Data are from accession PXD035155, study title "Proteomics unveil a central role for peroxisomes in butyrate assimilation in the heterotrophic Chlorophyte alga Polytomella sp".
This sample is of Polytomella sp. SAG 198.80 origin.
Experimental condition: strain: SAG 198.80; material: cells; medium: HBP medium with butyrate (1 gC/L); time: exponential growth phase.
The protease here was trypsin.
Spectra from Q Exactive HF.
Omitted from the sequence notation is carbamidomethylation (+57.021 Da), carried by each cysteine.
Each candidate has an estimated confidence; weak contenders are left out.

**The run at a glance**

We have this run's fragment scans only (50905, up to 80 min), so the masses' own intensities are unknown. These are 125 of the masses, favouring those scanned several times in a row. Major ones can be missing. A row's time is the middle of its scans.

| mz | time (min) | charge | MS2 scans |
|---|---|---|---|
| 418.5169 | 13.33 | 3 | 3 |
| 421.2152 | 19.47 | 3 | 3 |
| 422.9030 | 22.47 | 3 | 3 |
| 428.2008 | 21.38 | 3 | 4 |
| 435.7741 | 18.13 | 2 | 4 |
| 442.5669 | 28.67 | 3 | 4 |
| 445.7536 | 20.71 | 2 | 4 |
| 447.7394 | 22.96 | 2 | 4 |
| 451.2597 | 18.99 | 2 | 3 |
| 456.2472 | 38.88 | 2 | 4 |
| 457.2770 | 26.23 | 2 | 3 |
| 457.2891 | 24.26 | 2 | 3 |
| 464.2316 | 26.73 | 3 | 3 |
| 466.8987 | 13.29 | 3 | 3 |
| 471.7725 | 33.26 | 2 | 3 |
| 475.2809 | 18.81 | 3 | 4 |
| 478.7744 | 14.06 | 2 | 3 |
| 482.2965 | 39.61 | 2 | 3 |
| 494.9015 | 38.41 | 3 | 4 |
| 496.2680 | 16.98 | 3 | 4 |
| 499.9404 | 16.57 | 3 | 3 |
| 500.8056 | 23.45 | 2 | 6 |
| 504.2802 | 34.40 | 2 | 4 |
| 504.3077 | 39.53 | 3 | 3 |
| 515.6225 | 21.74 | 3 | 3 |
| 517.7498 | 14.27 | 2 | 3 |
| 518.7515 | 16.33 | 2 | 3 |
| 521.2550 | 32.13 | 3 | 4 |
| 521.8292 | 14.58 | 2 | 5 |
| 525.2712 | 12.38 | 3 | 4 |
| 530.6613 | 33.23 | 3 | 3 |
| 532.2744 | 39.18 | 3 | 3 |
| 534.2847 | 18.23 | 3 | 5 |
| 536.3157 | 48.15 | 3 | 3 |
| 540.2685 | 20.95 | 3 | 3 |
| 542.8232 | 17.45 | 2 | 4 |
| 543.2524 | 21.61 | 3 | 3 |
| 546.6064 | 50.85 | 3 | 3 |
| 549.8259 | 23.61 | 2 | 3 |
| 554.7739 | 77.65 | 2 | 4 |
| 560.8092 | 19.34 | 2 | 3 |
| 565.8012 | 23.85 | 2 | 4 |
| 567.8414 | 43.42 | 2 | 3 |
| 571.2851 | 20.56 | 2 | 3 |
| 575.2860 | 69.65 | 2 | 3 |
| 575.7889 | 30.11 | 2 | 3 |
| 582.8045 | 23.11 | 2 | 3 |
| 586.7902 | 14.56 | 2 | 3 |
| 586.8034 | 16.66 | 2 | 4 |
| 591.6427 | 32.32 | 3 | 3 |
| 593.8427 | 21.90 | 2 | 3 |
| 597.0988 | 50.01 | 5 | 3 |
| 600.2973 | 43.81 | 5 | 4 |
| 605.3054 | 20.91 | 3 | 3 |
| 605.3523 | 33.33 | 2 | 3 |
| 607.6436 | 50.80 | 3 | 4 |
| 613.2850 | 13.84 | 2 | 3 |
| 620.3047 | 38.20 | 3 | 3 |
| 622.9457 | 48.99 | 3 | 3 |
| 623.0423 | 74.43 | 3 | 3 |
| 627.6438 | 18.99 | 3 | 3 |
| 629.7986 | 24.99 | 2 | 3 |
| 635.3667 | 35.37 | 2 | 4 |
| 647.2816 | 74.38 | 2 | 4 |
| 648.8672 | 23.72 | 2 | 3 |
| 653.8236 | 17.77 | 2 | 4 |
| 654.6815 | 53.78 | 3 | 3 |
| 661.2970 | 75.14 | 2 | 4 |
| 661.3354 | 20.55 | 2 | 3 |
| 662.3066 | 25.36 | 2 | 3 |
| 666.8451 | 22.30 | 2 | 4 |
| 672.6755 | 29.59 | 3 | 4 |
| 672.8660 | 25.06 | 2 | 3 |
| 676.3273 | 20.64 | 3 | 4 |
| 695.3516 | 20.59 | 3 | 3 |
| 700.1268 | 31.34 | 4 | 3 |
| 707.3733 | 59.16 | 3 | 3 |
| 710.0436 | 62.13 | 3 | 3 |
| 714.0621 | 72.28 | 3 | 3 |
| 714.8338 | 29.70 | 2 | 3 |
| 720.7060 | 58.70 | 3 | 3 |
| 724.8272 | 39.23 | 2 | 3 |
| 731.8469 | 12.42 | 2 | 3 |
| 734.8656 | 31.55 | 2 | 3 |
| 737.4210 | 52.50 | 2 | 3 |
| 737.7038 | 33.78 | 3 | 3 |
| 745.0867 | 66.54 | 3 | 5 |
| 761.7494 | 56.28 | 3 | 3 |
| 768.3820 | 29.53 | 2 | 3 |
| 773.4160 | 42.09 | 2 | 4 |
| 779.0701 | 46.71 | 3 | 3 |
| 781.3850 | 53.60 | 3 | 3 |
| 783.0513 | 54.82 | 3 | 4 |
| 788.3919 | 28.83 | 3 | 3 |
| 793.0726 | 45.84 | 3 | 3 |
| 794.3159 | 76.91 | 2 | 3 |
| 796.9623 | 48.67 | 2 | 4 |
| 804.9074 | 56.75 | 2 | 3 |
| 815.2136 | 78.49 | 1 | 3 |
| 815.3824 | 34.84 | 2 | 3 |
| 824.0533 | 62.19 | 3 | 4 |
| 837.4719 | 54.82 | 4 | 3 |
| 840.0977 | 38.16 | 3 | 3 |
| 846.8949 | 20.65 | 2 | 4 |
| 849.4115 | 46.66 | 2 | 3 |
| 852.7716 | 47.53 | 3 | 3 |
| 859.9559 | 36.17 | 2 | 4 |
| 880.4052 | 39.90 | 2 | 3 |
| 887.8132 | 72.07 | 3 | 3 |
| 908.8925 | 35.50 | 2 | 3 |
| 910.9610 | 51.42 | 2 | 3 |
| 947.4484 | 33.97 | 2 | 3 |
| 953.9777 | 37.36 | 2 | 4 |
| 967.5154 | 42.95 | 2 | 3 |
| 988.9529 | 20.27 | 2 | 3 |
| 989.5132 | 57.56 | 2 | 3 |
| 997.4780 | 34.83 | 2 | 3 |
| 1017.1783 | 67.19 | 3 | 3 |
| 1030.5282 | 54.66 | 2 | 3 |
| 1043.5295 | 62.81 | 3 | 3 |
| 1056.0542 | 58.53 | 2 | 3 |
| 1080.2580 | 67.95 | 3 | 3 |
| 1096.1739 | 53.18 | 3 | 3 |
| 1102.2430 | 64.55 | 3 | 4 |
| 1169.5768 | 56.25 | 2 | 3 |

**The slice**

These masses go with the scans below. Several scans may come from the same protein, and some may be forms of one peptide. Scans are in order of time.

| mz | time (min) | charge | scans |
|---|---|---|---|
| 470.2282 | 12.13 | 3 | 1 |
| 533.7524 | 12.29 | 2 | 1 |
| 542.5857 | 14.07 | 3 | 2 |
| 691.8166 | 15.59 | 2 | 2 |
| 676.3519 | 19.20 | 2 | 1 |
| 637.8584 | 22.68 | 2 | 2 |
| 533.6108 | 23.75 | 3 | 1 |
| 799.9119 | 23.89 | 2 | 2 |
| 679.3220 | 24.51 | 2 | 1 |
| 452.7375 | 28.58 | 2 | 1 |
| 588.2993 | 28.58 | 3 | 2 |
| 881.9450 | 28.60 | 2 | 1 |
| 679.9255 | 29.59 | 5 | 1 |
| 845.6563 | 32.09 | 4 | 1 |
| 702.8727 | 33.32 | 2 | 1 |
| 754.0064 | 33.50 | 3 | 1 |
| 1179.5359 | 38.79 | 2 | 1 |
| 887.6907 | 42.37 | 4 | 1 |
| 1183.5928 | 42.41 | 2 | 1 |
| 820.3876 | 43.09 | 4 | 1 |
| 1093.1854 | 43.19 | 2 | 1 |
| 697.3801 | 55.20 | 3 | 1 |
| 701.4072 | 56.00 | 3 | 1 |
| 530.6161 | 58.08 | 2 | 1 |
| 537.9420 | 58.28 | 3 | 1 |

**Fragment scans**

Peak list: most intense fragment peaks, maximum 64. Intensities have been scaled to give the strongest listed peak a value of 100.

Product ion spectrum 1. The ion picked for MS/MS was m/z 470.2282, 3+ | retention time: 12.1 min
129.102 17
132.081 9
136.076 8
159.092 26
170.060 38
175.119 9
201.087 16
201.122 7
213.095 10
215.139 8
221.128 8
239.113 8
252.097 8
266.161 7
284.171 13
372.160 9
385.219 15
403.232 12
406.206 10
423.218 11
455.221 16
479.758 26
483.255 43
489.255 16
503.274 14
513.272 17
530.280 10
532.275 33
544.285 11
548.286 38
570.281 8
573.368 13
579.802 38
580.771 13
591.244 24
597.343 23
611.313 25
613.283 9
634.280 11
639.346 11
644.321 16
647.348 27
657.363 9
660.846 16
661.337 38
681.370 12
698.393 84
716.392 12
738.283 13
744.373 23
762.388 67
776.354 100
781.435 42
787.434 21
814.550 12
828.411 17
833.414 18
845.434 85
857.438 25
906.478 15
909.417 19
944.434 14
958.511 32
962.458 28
Labelled peaks: 661.337 y5; 762.388 y6 +T; 909.417 y7 +M[Oxidation]; 455.221 y7^2; 129.102 y1-H2O; 530.280 y4-NH3; 597.343 y5-CH4SO; 644.321 y5-NH3; 698.393 y6-CH4SO; 744.373 y6-H2O; 845.434 y7-CH4SO; 423.218 y7-CH4SO^2; 958.511 y8-CH4SO; 159.092 imm. W
Assignment: WAEIM[Oxidation]TNM[Oxidation]RPK, fairly high
Source protein: FAD-binding domain-containing protein (PPAR00522_LOCUS5801, A0A7S0UUD0, Polytomella parva)

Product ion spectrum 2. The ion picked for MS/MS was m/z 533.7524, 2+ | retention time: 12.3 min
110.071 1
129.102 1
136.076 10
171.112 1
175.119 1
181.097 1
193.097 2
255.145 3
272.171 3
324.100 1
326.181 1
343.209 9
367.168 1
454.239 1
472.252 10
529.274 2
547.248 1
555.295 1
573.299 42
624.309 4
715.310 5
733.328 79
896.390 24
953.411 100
Labelled peaks: 175.119 y1 +R; 272.171 y2 +P; 343.209 y3 +A; 472.252 y4 +E; 573.299 y5 +T; 733.328 y6 +C; 367.168 y6^2; 896.390 y7 +Y; 953.411 y8 +G; 171.112 b2 +LG; 255.145 y2-NH3; 326.181 y3-NH3; 454.239 y4-H2O; 324.100 int(YC); 136.076 imm. Y
Assignment: LGYCTEAPR, high
Source protein: FAD-binding domain-containing protein (PPAR00522_LOCUS5801, A0A7S0UUD0, Polytomella parva)

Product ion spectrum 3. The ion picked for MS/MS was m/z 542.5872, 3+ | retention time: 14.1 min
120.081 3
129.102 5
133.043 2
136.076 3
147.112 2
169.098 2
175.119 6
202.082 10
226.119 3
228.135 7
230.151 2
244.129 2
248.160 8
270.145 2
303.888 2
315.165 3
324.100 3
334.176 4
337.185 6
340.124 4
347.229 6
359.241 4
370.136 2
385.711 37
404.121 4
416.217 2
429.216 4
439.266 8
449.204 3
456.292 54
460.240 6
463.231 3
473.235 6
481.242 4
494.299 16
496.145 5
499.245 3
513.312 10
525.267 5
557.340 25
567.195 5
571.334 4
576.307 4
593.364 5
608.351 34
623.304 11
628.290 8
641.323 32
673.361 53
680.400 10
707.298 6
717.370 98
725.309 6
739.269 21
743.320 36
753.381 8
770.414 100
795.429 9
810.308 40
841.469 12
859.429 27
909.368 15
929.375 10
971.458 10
Labelled peaks: 175.119 y1 +R; 359.241 y3 +AI; 456.292 y4 +P; 557.340 y5 +T; 717.370 y6 +C; 244.129 b2 +DK; 739.269 b6; 370.136 b6^2; 810.308 b7 +A; 909.368 b8 +V; 439.266 y4-NH3; 226.119 b2-H2O; 270.145 int(TPA); 404.121 int(CGDA); 496.145 int(YCGD); 133.043 imm. C(cam); 136.076 imm. Y
Assignment: DKYCGDAVCTPAIR, high
Source protein: FAD-binding domain-containing protein (PPAR00522_LOCUS5801, A0A7S0UUD0, Polytomella parva)

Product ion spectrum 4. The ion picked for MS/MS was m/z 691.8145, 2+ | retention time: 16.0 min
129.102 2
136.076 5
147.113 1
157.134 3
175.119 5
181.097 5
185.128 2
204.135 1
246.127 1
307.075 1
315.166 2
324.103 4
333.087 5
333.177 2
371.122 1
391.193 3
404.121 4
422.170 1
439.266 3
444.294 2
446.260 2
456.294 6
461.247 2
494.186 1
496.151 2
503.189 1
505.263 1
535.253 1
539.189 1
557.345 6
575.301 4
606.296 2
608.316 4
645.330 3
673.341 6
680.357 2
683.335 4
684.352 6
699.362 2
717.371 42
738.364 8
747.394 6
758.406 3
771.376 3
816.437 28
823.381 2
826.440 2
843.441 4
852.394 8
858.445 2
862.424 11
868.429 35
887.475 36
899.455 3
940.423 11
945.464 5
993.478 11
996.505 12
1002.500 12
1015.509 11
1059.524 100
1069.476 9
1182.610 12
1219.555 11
Compared with scan 3, this peptide measures about 243.13 Da lighter. Recurring here: scan 3's y1, y4, y5 and y6. Moved by the same mass: scan 3's b6 to 496.151 (b4 here).
Labelled peaks: 175.119 y1 +R; 456.294 y4 +PAI; 557.345 y5 +T; 717.371 y6 +C; 816.437 y7 +V; 887.475 y8 +A; 1002.500 y9 +D; 1059.524 y10 +G; 1219.555 y11 +C; 324.103 b2 +YC; 496.151 b4 +GD; 439.266 y4-NH3; 699.362 y6-H2O; 333.087 int(CGD); 404.121 int(CGDA); 136.076 imm. Y
Assignment: YCGDAVCTPAIR, high
Source protein: FAD-binding domain-containing protein (PPAR00522_LOCUS5801, A0A7S0UUD0, Polytomella parva)
Probably co-isolated: ALEESNYELEGK (2+), giving 147.113 y1; 185.128 b2; 204.135 y2; 333.177 y3; 446.260 y4; 575.301 y5; 738.364 y6

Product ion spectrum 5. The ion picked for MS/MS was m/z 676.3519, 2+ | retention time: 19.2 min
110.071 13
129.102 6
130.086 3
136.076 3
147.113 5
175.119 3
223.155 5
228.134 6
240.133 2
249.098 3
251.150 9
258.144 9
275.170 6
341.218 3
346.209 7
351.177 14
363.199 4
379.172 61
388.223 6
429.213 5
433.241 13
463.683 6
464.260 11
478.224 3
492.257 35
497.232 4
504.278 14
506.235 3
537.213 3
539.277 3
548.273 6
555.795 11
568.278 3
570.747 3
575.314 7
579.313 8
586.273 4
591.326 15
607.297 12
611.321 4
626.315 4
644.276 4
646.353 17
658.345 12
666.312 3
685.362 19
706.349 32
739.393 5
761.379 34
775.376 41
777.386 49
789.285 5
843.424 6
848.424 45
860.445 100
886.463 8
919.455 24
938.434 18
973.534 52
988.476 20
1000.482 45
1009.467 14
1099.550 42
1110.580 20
Labelled peaks: 147.113 y1 +K; 275.170 y2 +Q; 346.209 y3 +A; 433.241 y4 +S; 504.278 y5 +A; 575.314 y6 +A; 646.353 y7 +A; 761.379 y8 +D; 860.445 y9 +V; 973.534 y10 +I; 1110.580 y11 +H; 555.795 y11^2; 379.172 b3 +[Acetyl]-AQH; 492.257 b4 +I; 591.326 b5 +V; 706.349 b6 +D; 777.386 b7 +A; 848.424 b8 +A; 919.455 b9 +A; 539.277 b11^2 +SA; 129.102 y1-H2O; 130.086 y1-NH3; 258.144 y2-NH3; 843.424 y9-NH3; 611.321 y12-NH3^2; 988.476 b10-H2O; 351.177 a3; 464.260 a4; 223.155 int(HI-CO); 251.150 int(HI); 110.071 imm. H
Assignment: [Acetyl]-AQHIVDAAASAQK, high
Source protein: FAD-binding domain-containing protein (PPAR00522_LOCUS5801, A0A7S0UUD0, Polytomella parva)

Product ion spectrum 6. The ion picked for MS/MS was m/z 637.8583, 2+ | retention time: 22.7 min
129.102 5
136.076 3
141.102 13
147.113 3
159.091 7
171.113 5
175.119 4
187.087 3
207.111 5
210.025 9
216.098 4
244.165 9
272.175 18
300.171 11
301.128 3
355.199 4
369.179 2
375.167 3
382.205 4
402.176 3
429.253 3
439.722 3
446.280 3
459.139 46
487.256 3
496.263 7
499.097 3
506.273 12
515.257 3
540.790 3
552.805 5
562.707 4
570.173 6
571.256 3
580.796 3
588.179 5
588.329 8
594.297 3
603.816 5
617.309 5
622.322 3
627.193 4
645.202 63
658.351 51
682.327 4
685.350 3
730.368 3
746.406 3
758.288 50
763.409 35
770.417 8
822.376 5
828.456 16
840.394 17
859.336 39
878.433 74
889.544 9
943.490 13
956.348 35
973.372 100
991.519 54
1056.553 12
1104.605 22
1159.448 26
Labelled peaks: 175.119 y1 +R; 506.273 y4 +SFP; 763.409 y6 +KE; 382.205 y6^2; 878.433 y7 +D; 439.722 y7^2; 991.519 y8 +L; 496.263 y8^2; 1104.605 y9 +L; 552.805 y9^2; 588.329 y10^2 +A; 171.113 b2 +VA; 617.309 y5-H2O; 487.256 y8-H2O^2
Assignment: VALLDKESFPR, high
Source protein: FAD-binding domain-containing protein (PPAR00522_LOCUS5801, A0A7S0UUD0, Polytomella parva)

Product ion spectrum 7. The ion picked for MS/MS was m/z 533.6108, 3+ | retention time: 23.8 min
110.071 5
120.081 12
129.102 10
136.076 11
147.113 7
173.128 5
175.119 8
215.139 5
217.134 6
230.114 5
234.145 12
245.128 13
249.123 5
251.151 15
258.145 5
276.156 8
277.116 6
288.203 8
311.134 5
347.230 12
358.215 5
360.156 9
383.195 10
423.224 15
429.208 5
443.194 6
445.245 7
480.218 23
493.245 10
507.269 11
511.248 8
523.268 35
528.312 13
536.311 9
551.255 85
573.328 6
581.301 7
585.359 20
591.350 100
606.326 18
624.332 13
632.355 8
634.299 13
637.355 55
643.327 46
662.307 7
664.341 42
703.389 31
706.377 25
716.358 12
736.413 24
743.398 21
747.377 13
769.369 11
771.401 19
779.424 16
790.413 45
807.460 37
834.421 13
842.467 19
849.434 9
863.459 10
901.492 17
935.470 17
Labelled peaks: 147.113 y1 +K; 234.145 y2 +S; 347.230 y3 +I; 591.350 y5 +PF; 706.377 y6 +D; 834.421 y7 +Q; 935.470 y8 +T; 251.151 b2 +LH; 480.218 b4 +ND; 551.255 b5 +A; 664.341 b6 +L; 383.195 b7^2 +T; 129.102 y1-H2O; 747.377 b7-H2O; 358.215 int(PFI); 360.156 int(DPF); 445.245 int(PFIS); 110.071 imm. H; 120.081 imm. F
Assignment: LHNDALTQDPFISK, high
Source protein: FAD-binding domain-containing protein (PPAR00522_LOCUS5801, A0A7S0UUD0, Polytomella parva)

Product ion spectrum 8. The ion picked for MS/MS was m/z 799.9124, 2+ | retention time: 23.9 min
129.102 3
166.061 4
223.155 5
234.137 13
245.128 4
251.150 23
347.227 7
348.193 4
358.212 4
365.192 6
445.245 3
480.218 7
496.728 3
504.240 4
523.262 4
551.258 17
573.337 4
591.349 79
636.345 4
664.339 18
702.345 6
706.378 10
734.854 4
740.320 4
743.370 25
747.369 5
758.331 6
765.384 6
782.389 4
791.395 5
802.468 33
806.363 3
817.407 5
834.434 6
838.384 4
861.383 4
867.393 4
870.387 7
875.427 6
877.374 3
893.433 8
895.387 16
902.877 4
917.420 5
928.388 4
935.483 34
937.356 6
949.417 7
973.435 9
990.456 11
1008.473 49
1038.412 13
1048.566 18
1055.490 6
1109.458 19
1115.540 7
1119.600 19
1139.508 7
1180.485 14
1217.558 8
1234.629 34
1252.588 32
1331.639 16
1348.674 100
Same neutral mass as scan 7, at another charge and at about the same time. The peaks in common include scan 7's b4, b5, b6, y3, y5, y6, y7 and y8.
Labelled peaks: 347.227 y3 +ISK; 591.349 y5 +PF; 706.378 y6 +D; 834.434 y7 +Q; 935.483 y8 +T; 1048.566 y9 +L; 1119.600 y10 +A; 1234.629 y11 +D; 1348.674 y12 +N; 743.370 y13^2 +H; 251.150 b2 +LH; 365.192 b3 +N; 480.218 b4 +D; 551.258 b5 +A; 664.339 b6 +L; 765.384 b7 +T; 1008.473 b9 +QD; 1252.588 b11 +PF; 129.102 y1-H2O; 573.337 y5-H2O; 817.407 y7-NH3; 1331.639 y12-NH3; 734.854 y13-NH3^2; 747.369 b7-H2O; 875.427 b8-H2O; 990.456 b9-H2O; 223.155 a2; 523.262 a5; 636.345 a6; 791.395 prec-NH3^2; 245.128 int(PF); 348.193 int(FIS); 358.212 int(PFI); 445.245 int(PFIS)
Assignment: LHNDALTQDPFISK, high
Source protein: FAD-binding domain-containing protein (PPAR00522_LOCUS5801, A0A7S0UUD0, Polytomella parva)

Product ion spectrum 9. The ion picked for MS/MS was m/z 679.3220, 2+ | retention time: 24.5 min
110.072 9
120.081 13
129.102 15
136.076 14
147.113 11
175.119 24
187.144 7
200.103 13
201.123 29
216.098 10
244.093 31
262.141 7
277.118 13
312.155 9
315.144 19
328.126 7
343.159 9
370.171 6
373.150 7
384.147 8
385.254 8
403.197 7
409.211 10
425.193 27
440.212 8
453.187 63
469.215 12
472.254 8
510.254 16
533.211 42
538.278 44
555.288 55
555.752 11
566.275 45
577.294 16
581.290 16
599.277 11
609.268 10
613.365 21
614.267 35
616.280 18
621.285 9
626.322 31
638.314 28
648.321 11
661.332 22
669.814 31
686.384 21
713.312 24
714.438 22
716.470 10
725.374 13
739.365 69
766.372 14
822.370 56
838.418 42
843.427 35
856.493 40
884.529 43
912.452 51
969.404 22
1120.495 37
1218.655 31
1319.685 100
Labelled peaks: 147.113 y1 +K; 262.141 y2 +D; 409.211 y3 +F; 510.254 y4 +T; 581.290 y5 +A; 638.314 y6 +G; 739.365 y7 +T; 838.418 y8 +V; 244.093 b2 +EN; 129.102 y1-H2O; 621.285 y6-NH3; 373.150 b3-H2O; 216.098 a2; 120.081 imm. F
Assignment: ENFEVTGATFDK, fairly high
Source protein: FAD-binding domain-containing protein (PPAR00522_LOCUS5801, A0A7S0UUD0, Polytomella parva)

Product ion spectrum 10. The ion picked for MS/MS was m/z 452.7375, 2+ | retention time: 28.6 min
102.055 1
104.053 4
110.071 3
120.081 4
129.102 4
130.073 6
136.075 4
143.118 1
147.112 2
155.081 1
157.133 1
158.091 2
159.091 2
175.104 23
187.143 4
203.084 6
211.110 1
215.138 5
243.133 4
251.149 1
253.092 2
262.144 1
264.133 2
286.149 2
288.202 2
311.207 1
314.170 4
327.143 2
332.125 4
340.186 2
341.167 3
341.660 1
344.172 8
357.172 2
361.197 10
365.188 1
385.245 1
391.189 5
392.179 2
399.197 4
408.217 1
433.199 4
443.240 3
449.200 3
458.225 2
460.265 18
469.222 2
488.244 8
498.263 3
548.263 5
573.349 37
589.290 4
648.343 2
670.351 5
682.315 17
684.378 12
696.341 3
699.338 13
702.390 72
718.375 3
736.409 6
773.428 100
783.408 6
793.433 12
Labelled peaks: 361.197 y2 +WR; 460.265 y3 +V; 573.349 y4 +L; 702.390 y5 +E; 773.428 y6 +A; 203.084 b2 +MA; 332.125 b3 +E; 158.091 y1-NH3; 344.172 y2-NH3; 443.240 y3-NH3; 684.378 y5-H2O; 215.138 int(EL-CO); 243.133 int(EL); 314.170 int(AEL); 102.055 imm. E; 104.053 imm. M; 159.091 imm. W
Assignment: MAELVWR, high
Source protein: FAD-binding domain-containing protein (PPAR00522_LOCUS5801, A0A7S0UUD0, Polytomella parva)

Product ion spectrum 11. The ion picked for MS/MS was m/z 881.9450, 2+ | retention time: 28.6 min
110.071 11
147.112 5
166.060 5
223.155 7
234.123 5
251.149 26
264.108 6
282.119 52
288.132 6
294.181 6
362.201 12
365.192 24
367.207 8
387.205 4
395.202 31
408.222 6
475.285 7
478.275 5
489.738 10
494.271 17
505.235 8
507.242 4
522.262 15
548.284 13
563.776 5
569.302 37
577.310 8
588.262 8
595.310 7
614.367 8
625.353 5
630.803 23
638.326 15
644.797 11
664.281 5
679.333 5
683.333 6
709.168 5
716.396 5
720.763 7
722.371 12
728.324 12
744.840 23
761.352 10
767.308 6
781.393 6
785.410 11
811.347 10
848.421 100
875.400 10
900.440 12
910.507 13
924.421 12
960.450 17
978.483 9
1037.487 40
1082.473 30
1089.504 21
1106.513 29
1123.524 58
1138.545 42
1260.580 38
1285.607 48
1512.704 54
Labelled peaks: 147.112 y1 +K; 362.201 y3 +SQ; 475.285 y4 +L; 785.410 y6 +FY; 900.440 y7 +D; 1037.487 y8 +H; 1138.545 y9 +T; 1285.607 y10 +F; 251.149 b2 +IH; 365.192 b3 +N; 478.275 b4 +L; 625.353 b5 +F; 978.483 b8 +THD; 489.738 b8^2; 644.797 b10^2 +FY; 960.450 b8-H2O; 223.155 a2; 110.071 imm. H
Assignment: IHNLFTHDFYLSQK, high
Source protein: FAD-binding domain-containing protein (PPAR00522_LOCUS5801, A0A7S0UUD0, Polytomella parva)

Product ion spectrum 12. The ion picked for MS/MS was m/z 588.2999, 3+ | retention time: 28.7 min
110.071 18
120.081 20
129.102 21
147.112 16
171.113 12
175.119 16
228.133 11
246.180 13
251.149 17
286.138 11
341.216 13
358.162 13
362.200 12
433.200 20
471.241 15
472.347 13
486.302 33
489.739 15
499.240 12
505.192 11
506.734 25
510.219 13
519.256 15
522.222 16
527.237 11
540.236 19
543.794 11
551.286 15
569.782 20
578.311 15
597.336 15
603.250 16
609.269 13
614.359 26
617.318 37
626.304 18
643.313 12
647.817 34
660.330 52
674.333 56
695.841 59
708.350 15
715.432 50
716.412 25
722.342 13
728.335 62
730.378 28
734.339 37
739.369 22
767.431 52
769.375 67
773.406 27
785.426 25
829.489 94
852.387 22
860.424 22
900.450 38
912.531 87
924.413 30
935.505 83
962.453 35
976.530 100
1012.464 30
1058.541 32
The same neutral mass as scan 11, at another charge and at about the same time. The peaks in common include scan 11's b2, b8^2, y1, y3, y6 and y7.
Labelled peaks: 147.112 y1 +K; 362.200 y3 +SQ; 785.426 y6 +FYL; 900.450 y7 +D; 519.256 y8^2 +H; 569.782 y9^2 +T; 643.313 y10^2 +F; 251.149 b2 +IH; 489.739 b8^2; 129.102 y1-H2O; 110.071 imm. H; 120.081 imm. F
Assignment: IHNLFTHDFYLSQK, fairly high
Source protein: FAD-binding domain-containing protein (PPAR00522_LOCUS5801, A0A7S0UUD0, Polytomella parva)

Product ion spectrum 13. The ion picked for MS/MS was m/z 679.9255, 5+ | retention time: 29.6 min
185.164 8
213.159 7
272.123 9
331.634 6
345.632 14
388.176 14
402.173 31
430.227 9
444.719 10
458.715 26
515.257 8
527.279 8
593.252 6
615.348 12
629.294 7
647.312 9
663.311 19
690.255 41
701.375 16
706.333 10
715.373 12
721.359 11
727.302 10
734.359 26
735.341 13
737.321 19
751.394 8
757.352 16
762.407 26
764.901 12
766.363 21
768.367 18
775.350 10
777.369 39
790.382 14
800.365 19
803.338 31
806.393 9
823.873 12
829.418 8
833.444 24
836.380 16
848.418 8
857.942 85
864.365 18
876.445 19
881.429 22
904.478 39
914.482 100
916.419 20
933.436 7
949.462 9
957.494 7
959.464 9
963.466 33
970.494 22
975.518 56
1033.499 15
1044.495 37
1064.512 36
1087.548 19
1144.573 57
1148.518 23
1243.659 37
Labelled peaks: 727.302 y7; 864.365 y8 +H; 766.363 y15^2; 823.873 y16^2 +D; 690.255 b6; 345.632 b6^2; 803.338 b7 +L; 402.173 b7^2; 916.419 b8 +I; 458.715 b8^2; 515.257 b9^2 +I; 663.311 y7-CH4SO; 800.365 y8-CH4SO; 734.359 y15-CH4SO^2; 757.352 y15-H2O^2
Assignment: ANHDDHLIIVGDAAGHIDPLTGEGIHTAM[Oxidation]M[Oxidation]GGK, fairly high
Source protein: FAD-binding domain-containing protein (PPAR00522_LOCUS5801, A0A7S0UUD0, Polytomella parva)
Probably co-isolated: EAAIAAAFGKPINS (2+), giving 272.123 b3; 430.227 y4; 527.279 b6; 762.407 y7; 833.444 y8; 904.478 y9; 975.518 y10

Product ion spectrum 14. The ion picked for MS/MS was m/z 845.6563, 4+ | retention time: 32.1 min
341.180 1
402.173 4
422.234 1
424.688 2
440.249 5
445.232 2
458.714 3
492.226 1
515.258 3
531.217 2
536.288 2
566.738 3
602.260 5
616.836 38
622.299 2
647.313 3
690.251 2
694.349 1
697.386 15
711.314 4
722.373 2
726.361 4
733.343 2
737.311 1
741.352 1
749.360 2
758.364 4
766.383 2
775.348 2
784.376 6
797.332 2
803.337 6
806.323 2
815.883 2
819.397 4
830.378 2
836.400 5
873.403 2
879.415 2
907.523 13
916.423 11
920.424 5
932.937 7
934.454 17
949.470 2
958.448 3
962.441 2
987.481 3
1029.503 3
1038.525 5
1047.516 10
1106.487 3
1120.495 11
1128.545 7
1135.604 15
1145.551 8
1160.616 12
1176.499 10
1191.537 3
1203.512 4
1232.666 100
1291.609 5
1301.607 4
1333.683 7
Labelled peaks: 711.314 y7; 424.688 y8^2 +H; 758.364 y15^2; 815.883 y16^2 +D; 784.376 y24^3; 690.251 b6; 803.337 b7 +L; 402.173 b7^2; 916.423 b8 +I; 458.714 b8^2; 1029.503 b9 +I; 515.258 b9^2; 932.937 b18^2; 622.299 b18^3; 647.313 y7-CH4SO; 726.361 y15-CH4SO^2; 749.360 y15-H2O^2; 741.352 b15-H2O^2; 775.348 a7
Assignment: ANHDDHLIIVGDAAGHIDPLTGEGIHTAM[Oxidation]MGGK, low; or ANHDDHLIIVGDAAGHIDPLTGEGIHTAMM[Oxidation]GGK, low
Positional isomers that this scan does not fully resolve.
Source protein: FAD-binding domain-containing protein (PPAR00522_LOCUS5801, A0A7S0UUD0, Polytomella parva)

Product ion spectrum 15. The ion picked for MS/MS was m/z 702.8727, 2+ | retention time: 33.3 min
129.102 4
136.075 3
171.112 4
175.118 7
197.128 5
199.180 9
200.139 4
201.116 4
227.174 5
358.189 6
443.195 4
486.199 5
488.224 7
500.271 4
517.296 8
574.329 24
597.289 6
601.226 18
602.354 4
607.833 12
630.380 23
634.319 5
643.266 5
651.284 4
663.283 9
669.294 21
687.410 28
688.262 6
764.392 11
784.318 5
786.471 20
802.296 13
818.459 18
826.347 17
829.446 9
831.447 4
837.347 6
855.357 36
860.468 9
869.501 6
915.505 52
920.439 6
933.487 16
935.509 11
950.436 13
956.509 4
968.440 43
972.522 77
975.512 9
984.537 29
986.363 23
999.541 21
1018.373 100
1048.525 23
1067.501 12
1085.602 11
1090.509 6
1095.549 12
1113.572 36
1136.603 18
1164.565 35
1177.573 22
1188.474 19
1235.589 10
Labelled peaks: 517.296 y4; 630.380 y5 +L; 786.471 y7 +GV; 1048.525 y9 +DM[Oxidation]; 1177.573 y10 +E; 227.174 b2 +IL; 129.102 y1-H2O; 500.271 y4-NH3; 869.501 y8-CH4SO; 984.537 y9-CH4SO; 1113.572 y10-CH4SO; 199.180 a2
Assignment: ILEDM[Oxidation]GVLQELK as its M+1 isotope, medium
Source protein: FAD-binding domain-containing protein (PPAR00522_LOCUS5801, A0A7S0UUD0, Polytomella parva), if the peptide is right

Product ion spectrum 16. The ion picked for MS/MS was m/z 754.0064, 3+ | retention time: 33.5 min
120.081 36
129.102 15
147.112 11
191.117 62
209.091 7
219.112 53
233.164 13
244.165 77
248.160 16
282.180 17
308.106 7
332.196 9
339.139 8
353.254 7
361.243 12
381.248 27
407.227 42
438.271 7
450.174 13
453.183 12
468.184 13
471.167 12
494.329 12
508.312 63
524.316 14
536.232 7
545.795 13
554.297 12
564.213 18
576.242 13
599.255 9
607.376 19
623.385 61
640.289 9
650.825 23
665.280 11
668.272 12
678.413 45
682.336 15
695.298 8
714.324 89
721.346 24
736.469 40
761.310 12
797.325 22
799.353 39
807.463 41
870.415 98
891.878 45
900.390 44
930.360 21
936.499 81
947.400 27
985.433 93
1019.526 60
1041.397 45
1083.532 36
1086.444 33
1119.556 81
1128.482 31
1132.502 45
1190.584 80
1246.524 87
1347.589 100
Labelled peaks: 147.112 y1 +K; 244.165 y2 +P; 407.227 y3 +Y; 554.297 y4 +F; 714.324 y5 +C; 870.415 y7 +GV; 985.433 y8 +D; 1132.502 y9 +F; 1347.589 y11 +TN; 900.390 y16^2; 219.112 b2 +AF; 332.196 b3 +I; 129.102 y1-H2O; 891.878 y16-NH3^2; 191.117 a2; 339.139 int(SHN); 471.167 int(CFY); 120.081 imm. F
Assignment: AFIEGGSHNTNFDGVCFYPK, high
Source protein: FAD-binding domain-containing protein (PPAR00522_LOCUS5801, A0A7S0UUD0, Polytomella parva)

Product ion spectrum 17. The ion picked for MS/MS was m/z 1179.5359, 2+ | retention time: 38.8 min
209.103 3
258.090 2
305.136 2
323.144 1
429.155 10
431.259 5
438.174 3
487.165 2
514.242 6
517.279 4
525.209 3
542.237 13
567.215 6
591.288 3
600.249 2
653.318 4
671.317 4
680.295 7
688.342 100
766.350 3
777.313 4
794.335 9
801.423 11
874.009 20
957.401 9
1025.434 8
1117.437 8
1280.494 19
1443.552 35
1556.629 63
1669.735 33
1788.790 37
Labelled peaks: 431.259 y4; 591.288 y5 +C; 688.342 y6 +P; 801.423 y7 +I; 209.103 b2 +HA; 323.144 b3 +N; 438.174 b4 +D; 567.215 b5 +E; 680.295 b6 +L; 794.335 b7 +N; 957.401 b8 +Y; 1117.437 b9 +C; 1280.494 b10 +Y; 1443.552 b11 +Y; 1556.629 b12 +L; 1669.735 b13 +I; 671.317 y6-NH3; 305.136 b3-H2O; 777.313 b7-NH3; 258.090 int(PC); 429.155 int(PCGN); 487.165 int(YCY); 542.237 int(PCGNI); 600.249 int(CYYL)
Assignment: HANDELNYCYYLIPCGNIK as its M+1 isotope, high
Source protein: FAD-binding domain-containing protein (PPAR00522_LOCUS5801, A0A7S0UUD0, Polytomella parva)

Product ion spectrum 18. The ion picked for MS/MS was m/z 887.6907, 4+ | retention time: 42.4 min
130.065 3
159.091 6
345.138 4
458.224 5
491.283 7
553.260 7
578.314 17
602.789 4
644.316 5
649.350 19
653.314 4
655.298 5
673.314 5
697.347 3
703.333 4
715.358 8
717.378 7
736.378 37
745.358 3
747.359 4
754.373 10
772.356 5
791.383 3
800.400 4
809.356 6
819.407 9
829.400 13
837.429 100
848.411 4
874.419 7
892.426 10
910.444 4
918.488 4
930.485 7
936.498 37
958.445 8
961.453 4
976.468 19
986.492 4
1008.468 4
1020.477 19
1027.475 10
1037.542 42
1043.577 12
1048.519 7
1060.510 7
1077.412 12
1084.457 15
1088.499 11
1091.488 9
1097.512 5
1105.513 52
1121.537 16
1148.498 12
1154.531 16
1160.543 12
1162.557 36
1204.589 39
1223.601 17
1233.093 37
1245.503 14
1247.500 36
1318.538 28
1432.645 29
Labelled peaks: 491.283 y5; 578.314 y6 +S; 649.350 y7 +A; 736.378 y8 +S; 837.429 y9 +T; 936.498 y10 +V; 1037.542 y11 +T; 345.138 b4; 458.224 b5 +L; 715.358 b7 +KE; 829.400 b8 +N; 976.468 b9 +F; 1105.513 b10 +E; 553.260 b10^2; 1204.589 b11 +V; 602.789 b11^2; 653.314 b12^2 +T; 1027.475 b19^2; 819.407 y9-H2O; 918.488 y10-H2O; 697.347 b7-H2O; 958.445 b9-H2O; 1088.499 b10-NH3; 644.316 b12-H2O^2; 673.314 b13-NH3^2; 1097.512 b21-H2O^2; 1154.531 b22-NH3^2; 159.091 imm. W
Assignment: TGADLKENFEVTGATFDKETGLWTVTSASGTSVK, fairly high
Source protein: FAD-binding domain-containing protein (PPAR00522_LOCUS5801, A0A7S0UUD0, Polytomella parva)

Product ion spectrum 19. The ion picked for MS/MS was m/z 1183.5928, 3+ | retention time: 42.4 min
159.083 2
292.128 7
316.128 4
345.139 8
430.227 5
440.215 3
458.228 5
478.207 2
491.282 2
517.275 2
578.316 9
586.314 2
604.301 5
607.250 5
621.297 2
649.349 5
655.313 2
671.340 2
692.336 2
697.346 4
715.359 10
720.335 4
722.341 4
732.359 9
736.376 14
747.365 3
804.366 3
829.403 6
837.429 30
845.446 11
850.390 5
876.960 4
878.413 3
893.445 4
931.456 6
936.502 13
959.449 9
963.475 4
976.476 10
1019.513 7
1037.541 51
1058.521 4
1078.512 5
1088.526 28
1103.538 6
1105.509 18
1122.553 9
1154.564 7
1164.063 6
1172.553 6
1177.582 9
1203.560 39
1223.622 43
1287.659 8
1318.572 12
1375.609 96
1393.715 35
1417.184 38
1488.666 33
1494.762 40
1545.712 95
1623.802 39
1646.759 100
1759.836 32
Labelled peaks: 491.282 y5; 578.316 y6 +S; 649.349 y7 +A; 736.376 y8 +S; 837.429 y9 +T; 936.502 y10 +V; 1037.541 y11 +T; 1223.622 y12 +W; 1393.715 y14 +GL; 1494.762 y15 +T; 1623.802 y16 +E; 1417.184 y27^2; 345.139 b4; 458.228 b5 +L; 586.314 b6 +K; 715.359 b7 +E; 829.403 b8 +N; 976.476 b9 +F; 1105.509 b10 +E; 1164.063 y23-NH3^2; 440.215 b5-H2O; 697.346 b7-H2O; 959.449 b9-NH3; 1154.564 b22-NH3^2; 430.227 a5; 1177.582 prec-NH3^3
Assignment: TGADLKENFEVTGATFDKETGLWTVTSASGTSVK as its M+1 isotope, high
Source protein: FAD-binding domain-containing protein (PPAR00522_LOCUS5801, A0A7S0UUD0, Polytomella parva)

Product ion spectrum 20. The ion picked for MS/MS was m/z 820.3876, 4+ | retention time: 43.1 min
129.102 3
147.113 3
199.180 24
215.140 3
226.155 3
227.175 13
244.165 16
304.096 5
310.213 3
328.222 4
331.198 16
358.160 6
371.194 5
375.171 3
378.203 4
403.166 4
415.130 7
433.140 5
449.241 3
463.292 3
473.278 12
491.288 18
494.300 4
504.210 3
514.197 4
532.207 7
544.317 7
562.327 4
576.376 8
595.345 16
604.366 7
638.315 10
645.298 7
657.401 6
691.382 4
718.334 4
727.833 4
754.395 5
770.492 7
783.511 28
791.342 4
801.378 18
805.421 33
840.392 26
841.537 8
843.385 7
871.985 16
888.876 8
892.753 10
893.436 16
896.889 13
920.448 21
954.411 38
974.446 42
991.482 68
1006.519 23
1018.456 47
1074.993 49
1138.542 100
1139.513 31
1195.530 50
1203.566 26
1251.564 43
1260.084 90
Labelled peaks: 147.113 y1 +K; 244.165 y2 +P; 331.198 y3 +S; 691.382 y7; 805.421 y8 +N; 920.448 y9 +D; 991.482 y10 +A; 1138.542 y11 +F; 638.315 y12^2 +H; 718.334 y13^2 +C; 896.889 y16^2 +NNE; 954.411 y17^2 +D; 1018.456 y18^2 +K; 1074.993 y19^2 +L; 1139.513 y20^2 +E; 1260.084 y22^2 +LQ; 840.392 y22^3; 974.446 y26^3; 227.175 b2 +IL; 129.102 y1-H2O; 226.155 y2-H2O; 1251.564 y22-NH3^2; 199.180 a2; 328.222 a3; 304.096 int(DMG); 358.160 int(LED); 371.194 int(LQE); 403.166 int(DMGV); 433.140 int(EDMG)
Assignment: ILEDMGVLQELKDNNECHFADNGGFVSPK as its M+2 isotope, high
Source protein: FAD-binding domain-containing protein (PPAR00522_LOCUS5801, A0A7S0UUD0, Polytomella parva)

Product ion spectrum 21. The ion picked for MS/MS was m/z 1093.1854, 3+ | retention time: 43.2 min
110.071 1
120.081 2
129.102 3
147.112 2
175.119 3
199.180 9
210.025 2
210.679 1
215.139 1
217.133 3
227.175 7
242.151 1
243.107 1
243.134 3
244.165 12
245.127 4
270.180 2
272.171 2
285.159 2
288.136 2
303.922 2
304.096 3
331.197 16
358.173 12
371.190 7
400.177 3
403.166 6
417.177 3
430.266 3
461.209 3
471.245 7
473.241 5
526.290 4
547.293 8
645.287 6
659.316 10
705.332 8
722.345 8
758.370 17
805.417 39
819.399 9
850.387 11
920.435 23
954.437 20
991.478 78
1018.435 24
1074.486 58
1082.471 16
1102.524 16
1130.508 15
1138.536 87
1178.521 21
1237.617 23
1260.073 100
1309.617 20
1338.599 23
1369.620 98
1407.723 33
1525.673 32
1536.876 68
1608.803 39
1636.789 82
Labelled peaks: 147.112 y1 +K; 244.165 y2 +P; 331.197 y3 +S; 430.266 y4 +V; 805.417 y8; 920.435 y9 +D; 991.478 y10 +A; 1138.536 y11 +F; 1018.435 y18^2; 1260.073 y22^2; 1309.617 y23^2 +V; 1525.673 y27^2; 227.175 b2 +IL; 471.245 b4 +ED; 659.316 b6 +MG; 758.370 b7 +V; 129.102 y1-H2O; 1130.508 y20-H2O^2; 199.180 a2; 215.139 int(LE-CO); 242.151 int(LQ); 243.134 int(LE); 270.180 int(GVL); 288.136 int(MGV); 304.096 int(DMG); 358.173 int(KDN); 371.190 int(LQE); 403.166 int(DMGV); 110.071 imm. H; 120.081 imm. F
Assignment: ILEDMGVLQELKDNNECHFADNGGFVSPK as its M+1 isotope, fairly high
Source protein: FAD-binding domain-containing protein (PPAR00522_LOCUS5801, A0A7S0UUD0, Polytomella parva)

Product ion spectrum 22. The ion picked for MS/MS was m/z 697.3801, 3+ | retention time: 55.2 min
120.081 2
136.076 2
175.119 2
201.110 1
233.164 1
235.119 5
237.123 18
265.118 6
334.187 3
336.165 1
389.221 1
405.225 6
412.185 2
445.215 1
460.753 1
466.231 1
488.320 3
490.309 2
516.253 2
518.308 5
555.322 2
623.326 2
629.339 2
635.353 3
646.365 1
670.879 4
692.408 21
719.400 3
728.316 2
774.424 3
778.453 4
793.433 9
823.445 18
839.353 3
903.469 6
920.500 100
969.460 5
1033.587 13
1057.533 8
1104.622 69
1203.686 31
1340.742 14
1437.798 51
Labelled peaks: 175.119 y1 +R; 488.320 y4 +SIL; 692.408 y6 +GF; 823.445 y7 +M; 920.500 y8 +P; 460.753 y8^2; 1033.587 y9 +I; 1104.622 y10 +A; 1203.686 y11 +V; 1340.742 y12 +H; 670.879 y12^2; 1437.798 y13 +P; 719.400 y13^2; 265.118 b2 +TY; 412.185 b3 +F; 1057.533 b9; 903.469 y8-NH3; 774.424 y14-H2O^2; 237.123 a2; 235.119 int(PH); 334.187 int(PHV); 405.225 int(PHVA); 518.308 int(PHVAI); 120.081 imm. F; 136.076 imm. Y
Assignment: TYFLQPHVAIPMGFSILR, high
Source protein: FAD-binding domain-containing protein (PPAR00522_LOCUS5801, A0A7S0UUD0, Polytomella parva)

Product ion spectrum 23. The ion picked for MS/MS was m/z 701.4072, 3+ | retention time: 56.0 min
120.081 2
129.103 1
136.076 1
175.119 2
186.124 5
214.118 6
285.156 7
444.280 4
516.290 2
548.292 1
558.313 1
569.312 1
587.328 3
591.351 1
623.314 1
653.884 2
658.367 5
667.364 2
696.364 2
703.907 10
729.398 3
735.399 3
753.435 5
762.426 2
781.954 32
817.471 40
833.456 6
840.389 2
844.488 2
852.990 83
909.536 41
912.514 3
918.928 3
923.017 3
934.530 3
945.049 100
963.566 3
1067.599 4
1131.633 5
Labelled peaks: 175.119 y1 +R; 963.566 y8; 703.907 y13^2; 753.435 y14^2 +V; 781.954 y15^2 +G; 817.471 y16^2 +A; 852.990 y17^2 +A; 909.536 y18^2 +I; 945.049 y19^2 +A; 214.118 b2 +NV; 285.156 b3 +A; 548.292 y4-NH3; 762.426 y6-NH3; 833.456 y7-NH3; 186.124 a2; 136.076 imm. Y
Assignment: NVAIAAGVTSAALLATIAYRR, fairly high
Source protein: FAD-binding domain-containing protein (PPAR00522_LOCUS5801, A0A7S0UUD0, Polytomella parva)

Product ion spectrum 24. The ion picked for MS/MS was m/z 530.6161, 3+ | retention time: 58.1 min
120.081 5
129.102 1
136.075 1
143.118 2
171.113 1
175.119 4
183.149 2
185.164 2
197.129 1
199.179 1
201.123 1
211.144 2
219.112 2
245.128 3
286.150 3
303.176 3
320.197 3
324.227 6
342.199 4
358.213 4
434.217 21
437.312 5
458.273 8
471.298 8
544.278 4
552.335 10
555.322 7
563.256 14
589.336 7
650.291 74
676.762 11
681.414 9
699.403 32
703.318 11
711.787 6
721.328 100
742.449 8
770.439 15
Labelled peaks: 175.119 y1 +R; 303.176 y2 +Q; 434.217 y3 +M; 563.256 y4 +E; 650.291 y5 +S; 721.328 y6 +A; 245.128 b2 +FP; 358.213 b3 +I; 471.298 b4 +L; 699.403 b6 +LD; 770.439 b7 +A; 286.150 y2-NH3; 703.318 y6-H2O; 742.449 a7; 143.118 int(AV-CO); 171.113 int(AV); 183.149 int(PI-CO); 211.144 int(PI); 324.227 int(PIL); 342.199 int(LLD); 437.312 int(PILL); 552.335 int(PILLD); 120.081 imm. F
Assignment: FPILLDAVASEMQR, high
Source protein: FAD-binding domain-containing protein (PPAR00522_LOCUS5801, A0A7S0UUD0, Polytomella parva)

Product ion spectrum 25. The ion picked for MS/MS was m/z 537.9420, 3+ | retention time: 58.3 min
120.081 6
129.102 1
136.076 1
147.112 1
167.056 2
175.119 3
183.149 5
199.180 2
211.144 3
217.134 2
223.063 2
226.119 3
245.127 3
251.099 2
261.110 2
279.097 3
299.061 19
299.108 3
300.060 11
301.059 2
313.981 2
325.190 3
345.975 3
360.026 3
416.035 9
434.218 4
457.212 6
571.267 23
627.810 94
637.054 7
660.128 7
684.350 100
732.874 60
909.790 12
Compared with scan 24, this peptide measures about 21.98 Da heavier. Shared peaks include scan 24's b2, y1 and y3.
Labelled peaks: 175.119 y1 +R; 434.218 y3 +MQ; 457.212 y8^2; 571.267 y10^2 +LD; 627.810 y11^2 +L; 684.350 y12^2 +I; 732.874 y13^2 +P; 245.127 b2 +FP; 217.134 a2; 183.149 int(PI-CO); 211.144 int(PI); 120.081 imm. F
Assignment: FPILLDAVASEMQR with a sodium ion in place of a proton (+21.982 Da) (unlocalised), fairly high
Source protein: FAD-binding domain-containing protein (PPAR00522_LOCUS5801, A0A7S0UUD0, Polytomella parva)

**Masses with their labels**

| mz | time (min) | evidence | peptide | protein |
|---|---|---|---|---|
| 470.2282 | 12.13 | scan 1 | WAEIM[Oxidation]TNM[Oxidation]RPK | FAD-binding domain-containing protein (A0A7S0UUD0) |
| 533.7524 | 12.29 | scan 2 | LGYCTEAPR | FAD-binding domain-containing protein (A0A7S0UUD0) |
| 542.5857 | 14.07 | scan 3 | DKYCGDAVCTPAIR | FAD-binding domain-containing protein (A0A7S0UUD0) |
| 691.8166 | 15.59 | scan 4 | YCGDAVCTPAIR | FAD-binding domain-containing protein (A0A7S0UUD0) |
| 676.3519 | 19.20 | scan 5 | [Acetyl]-AQHIVDAAASAQK | FAD-binding domain-containing protein (A0A7S0UUD0) |
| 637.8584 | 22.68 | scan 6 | VALLDKESFPR | FAD-binding domain-containing protein (A0A7S0UUD0) |
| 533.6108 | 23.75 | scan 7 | LHNDALTQDPFISK | FAD-binding domain-containing protein (A0A7S0UUD0) |
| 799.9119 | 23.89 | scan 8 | LHNDALTQDPFISK | FAD-binding domain-containing protein (A0A7S0UUD0) |
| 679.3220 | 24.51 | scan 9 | ENFEVTGATFDK | FAD-binding domain-containing protein (A0A7S0UUD0) |
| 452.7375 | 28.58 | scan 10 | MAELVWR | FAD-binding domain-containing protein (A0A7S0UUD0) |
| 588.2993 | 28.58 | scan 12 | IHNLFTHDFYLSQK | FAD-binding domain-containing protein (A0A7S0UUD0) |
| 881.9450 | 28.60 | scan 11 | IHNLFTHDFYLSQK | FAD-binding domain-containing protein (A0A7S0UUD0) |
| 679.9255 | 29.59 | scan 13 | ANHDDHLIIVGDAAGHIDPLTGEGIHTAM[Oxidation]M[Oxidation]GGK | FAD-binding domain-containing protein (A0A7S0UUD0) |
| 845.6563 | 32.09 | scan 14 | ANHDDHLIIVGDAAGHIDPLTGEGIHTAM[Oxidation]MGGK (site uncertain) | FAD-binding domain-containing protein (A0A7S0UUD0) |
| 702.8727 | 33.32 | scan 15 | ILEDM[Oxidation]GVLQELK as its M+1 isotope (uncertain) | FAD-binding domain-containing protein (A0A7S0UUD0), if the peptide is right |
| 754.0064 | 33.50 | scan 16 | AFIEGGSHNTNFDGVCFYPK | FAD-binding domain-containing protein (A0A7S0UUD0) |
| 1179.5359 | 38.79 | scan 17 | HANDELNYCYYLIPCGNIK as its M+1 isotope | FAD-binding domain-containing protein (A0A7S0UUD0) |
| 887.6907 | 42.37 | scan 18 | TGADLKENFEVTGATFDKETGLWTVTSASGTSVK | FAD-binding domain-containing protein (A0A7S0UUD0) |
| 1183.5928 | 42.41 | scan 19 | TGADLKENFEVTGATFDKETGLWTVTSASGTSVK as its M+1 isotope | FAD-binding domain-containing protein (A0A7S0UUD0) |
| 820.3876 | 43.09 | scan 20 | ILEDMGVLQELKDNNECHFADNGGFVSPK as its M+2 isotope | FAD-binding domain-containing protein (A0A7S0UUD0) |
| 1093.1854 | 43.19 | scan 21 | ILEDMGVLQELKDNNECHFADNGGFVSPK as its M+1 isotope | FAD-binding domain-containing protein (A0A7S0UUD0) |
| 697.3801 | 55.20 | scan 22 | TYFLQPHVAIPMGFSILR | FAD-binding domain-containing protein (A0A7S0UUD0) |
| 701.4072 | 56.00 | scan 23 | NVAIAAGVTSAALLATIAYRR | FAD-binding domain-containing protein (A0A7S0UUD0) |
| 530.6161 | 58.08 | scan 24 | FPILLDAVASEMQR | FAD-binding domain-containing protein (A0A7S0UUD0) |
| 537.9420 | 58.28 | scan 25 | FPILLDAVASEMQR with a sodium ion in place of a proton (+21.982 Da) (unlocalised) | FAD-binding domain-containing protein (A0A7S0UUD0) |

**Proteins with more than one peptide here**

- Scans 1, 2, 3, 4, 5, 6, 7, 8, 9, 10, 11, 12, 13, 14, 16, 17, 18, 19, 20, 21, 22, 23, 24 and 25: 18 peptides of FAD-binding domain-containing protein (PPAR00522_LOCUS5801, A0A7S0UUD0, Polytomella parva). These scans cover residues 2-14, 22-42, 88-141, 177-210, 228-236, 242-261, 273-291, 306-319, 344-376, 403-437 and 446-474 of its 498 residues. Scan 15 may belong here too.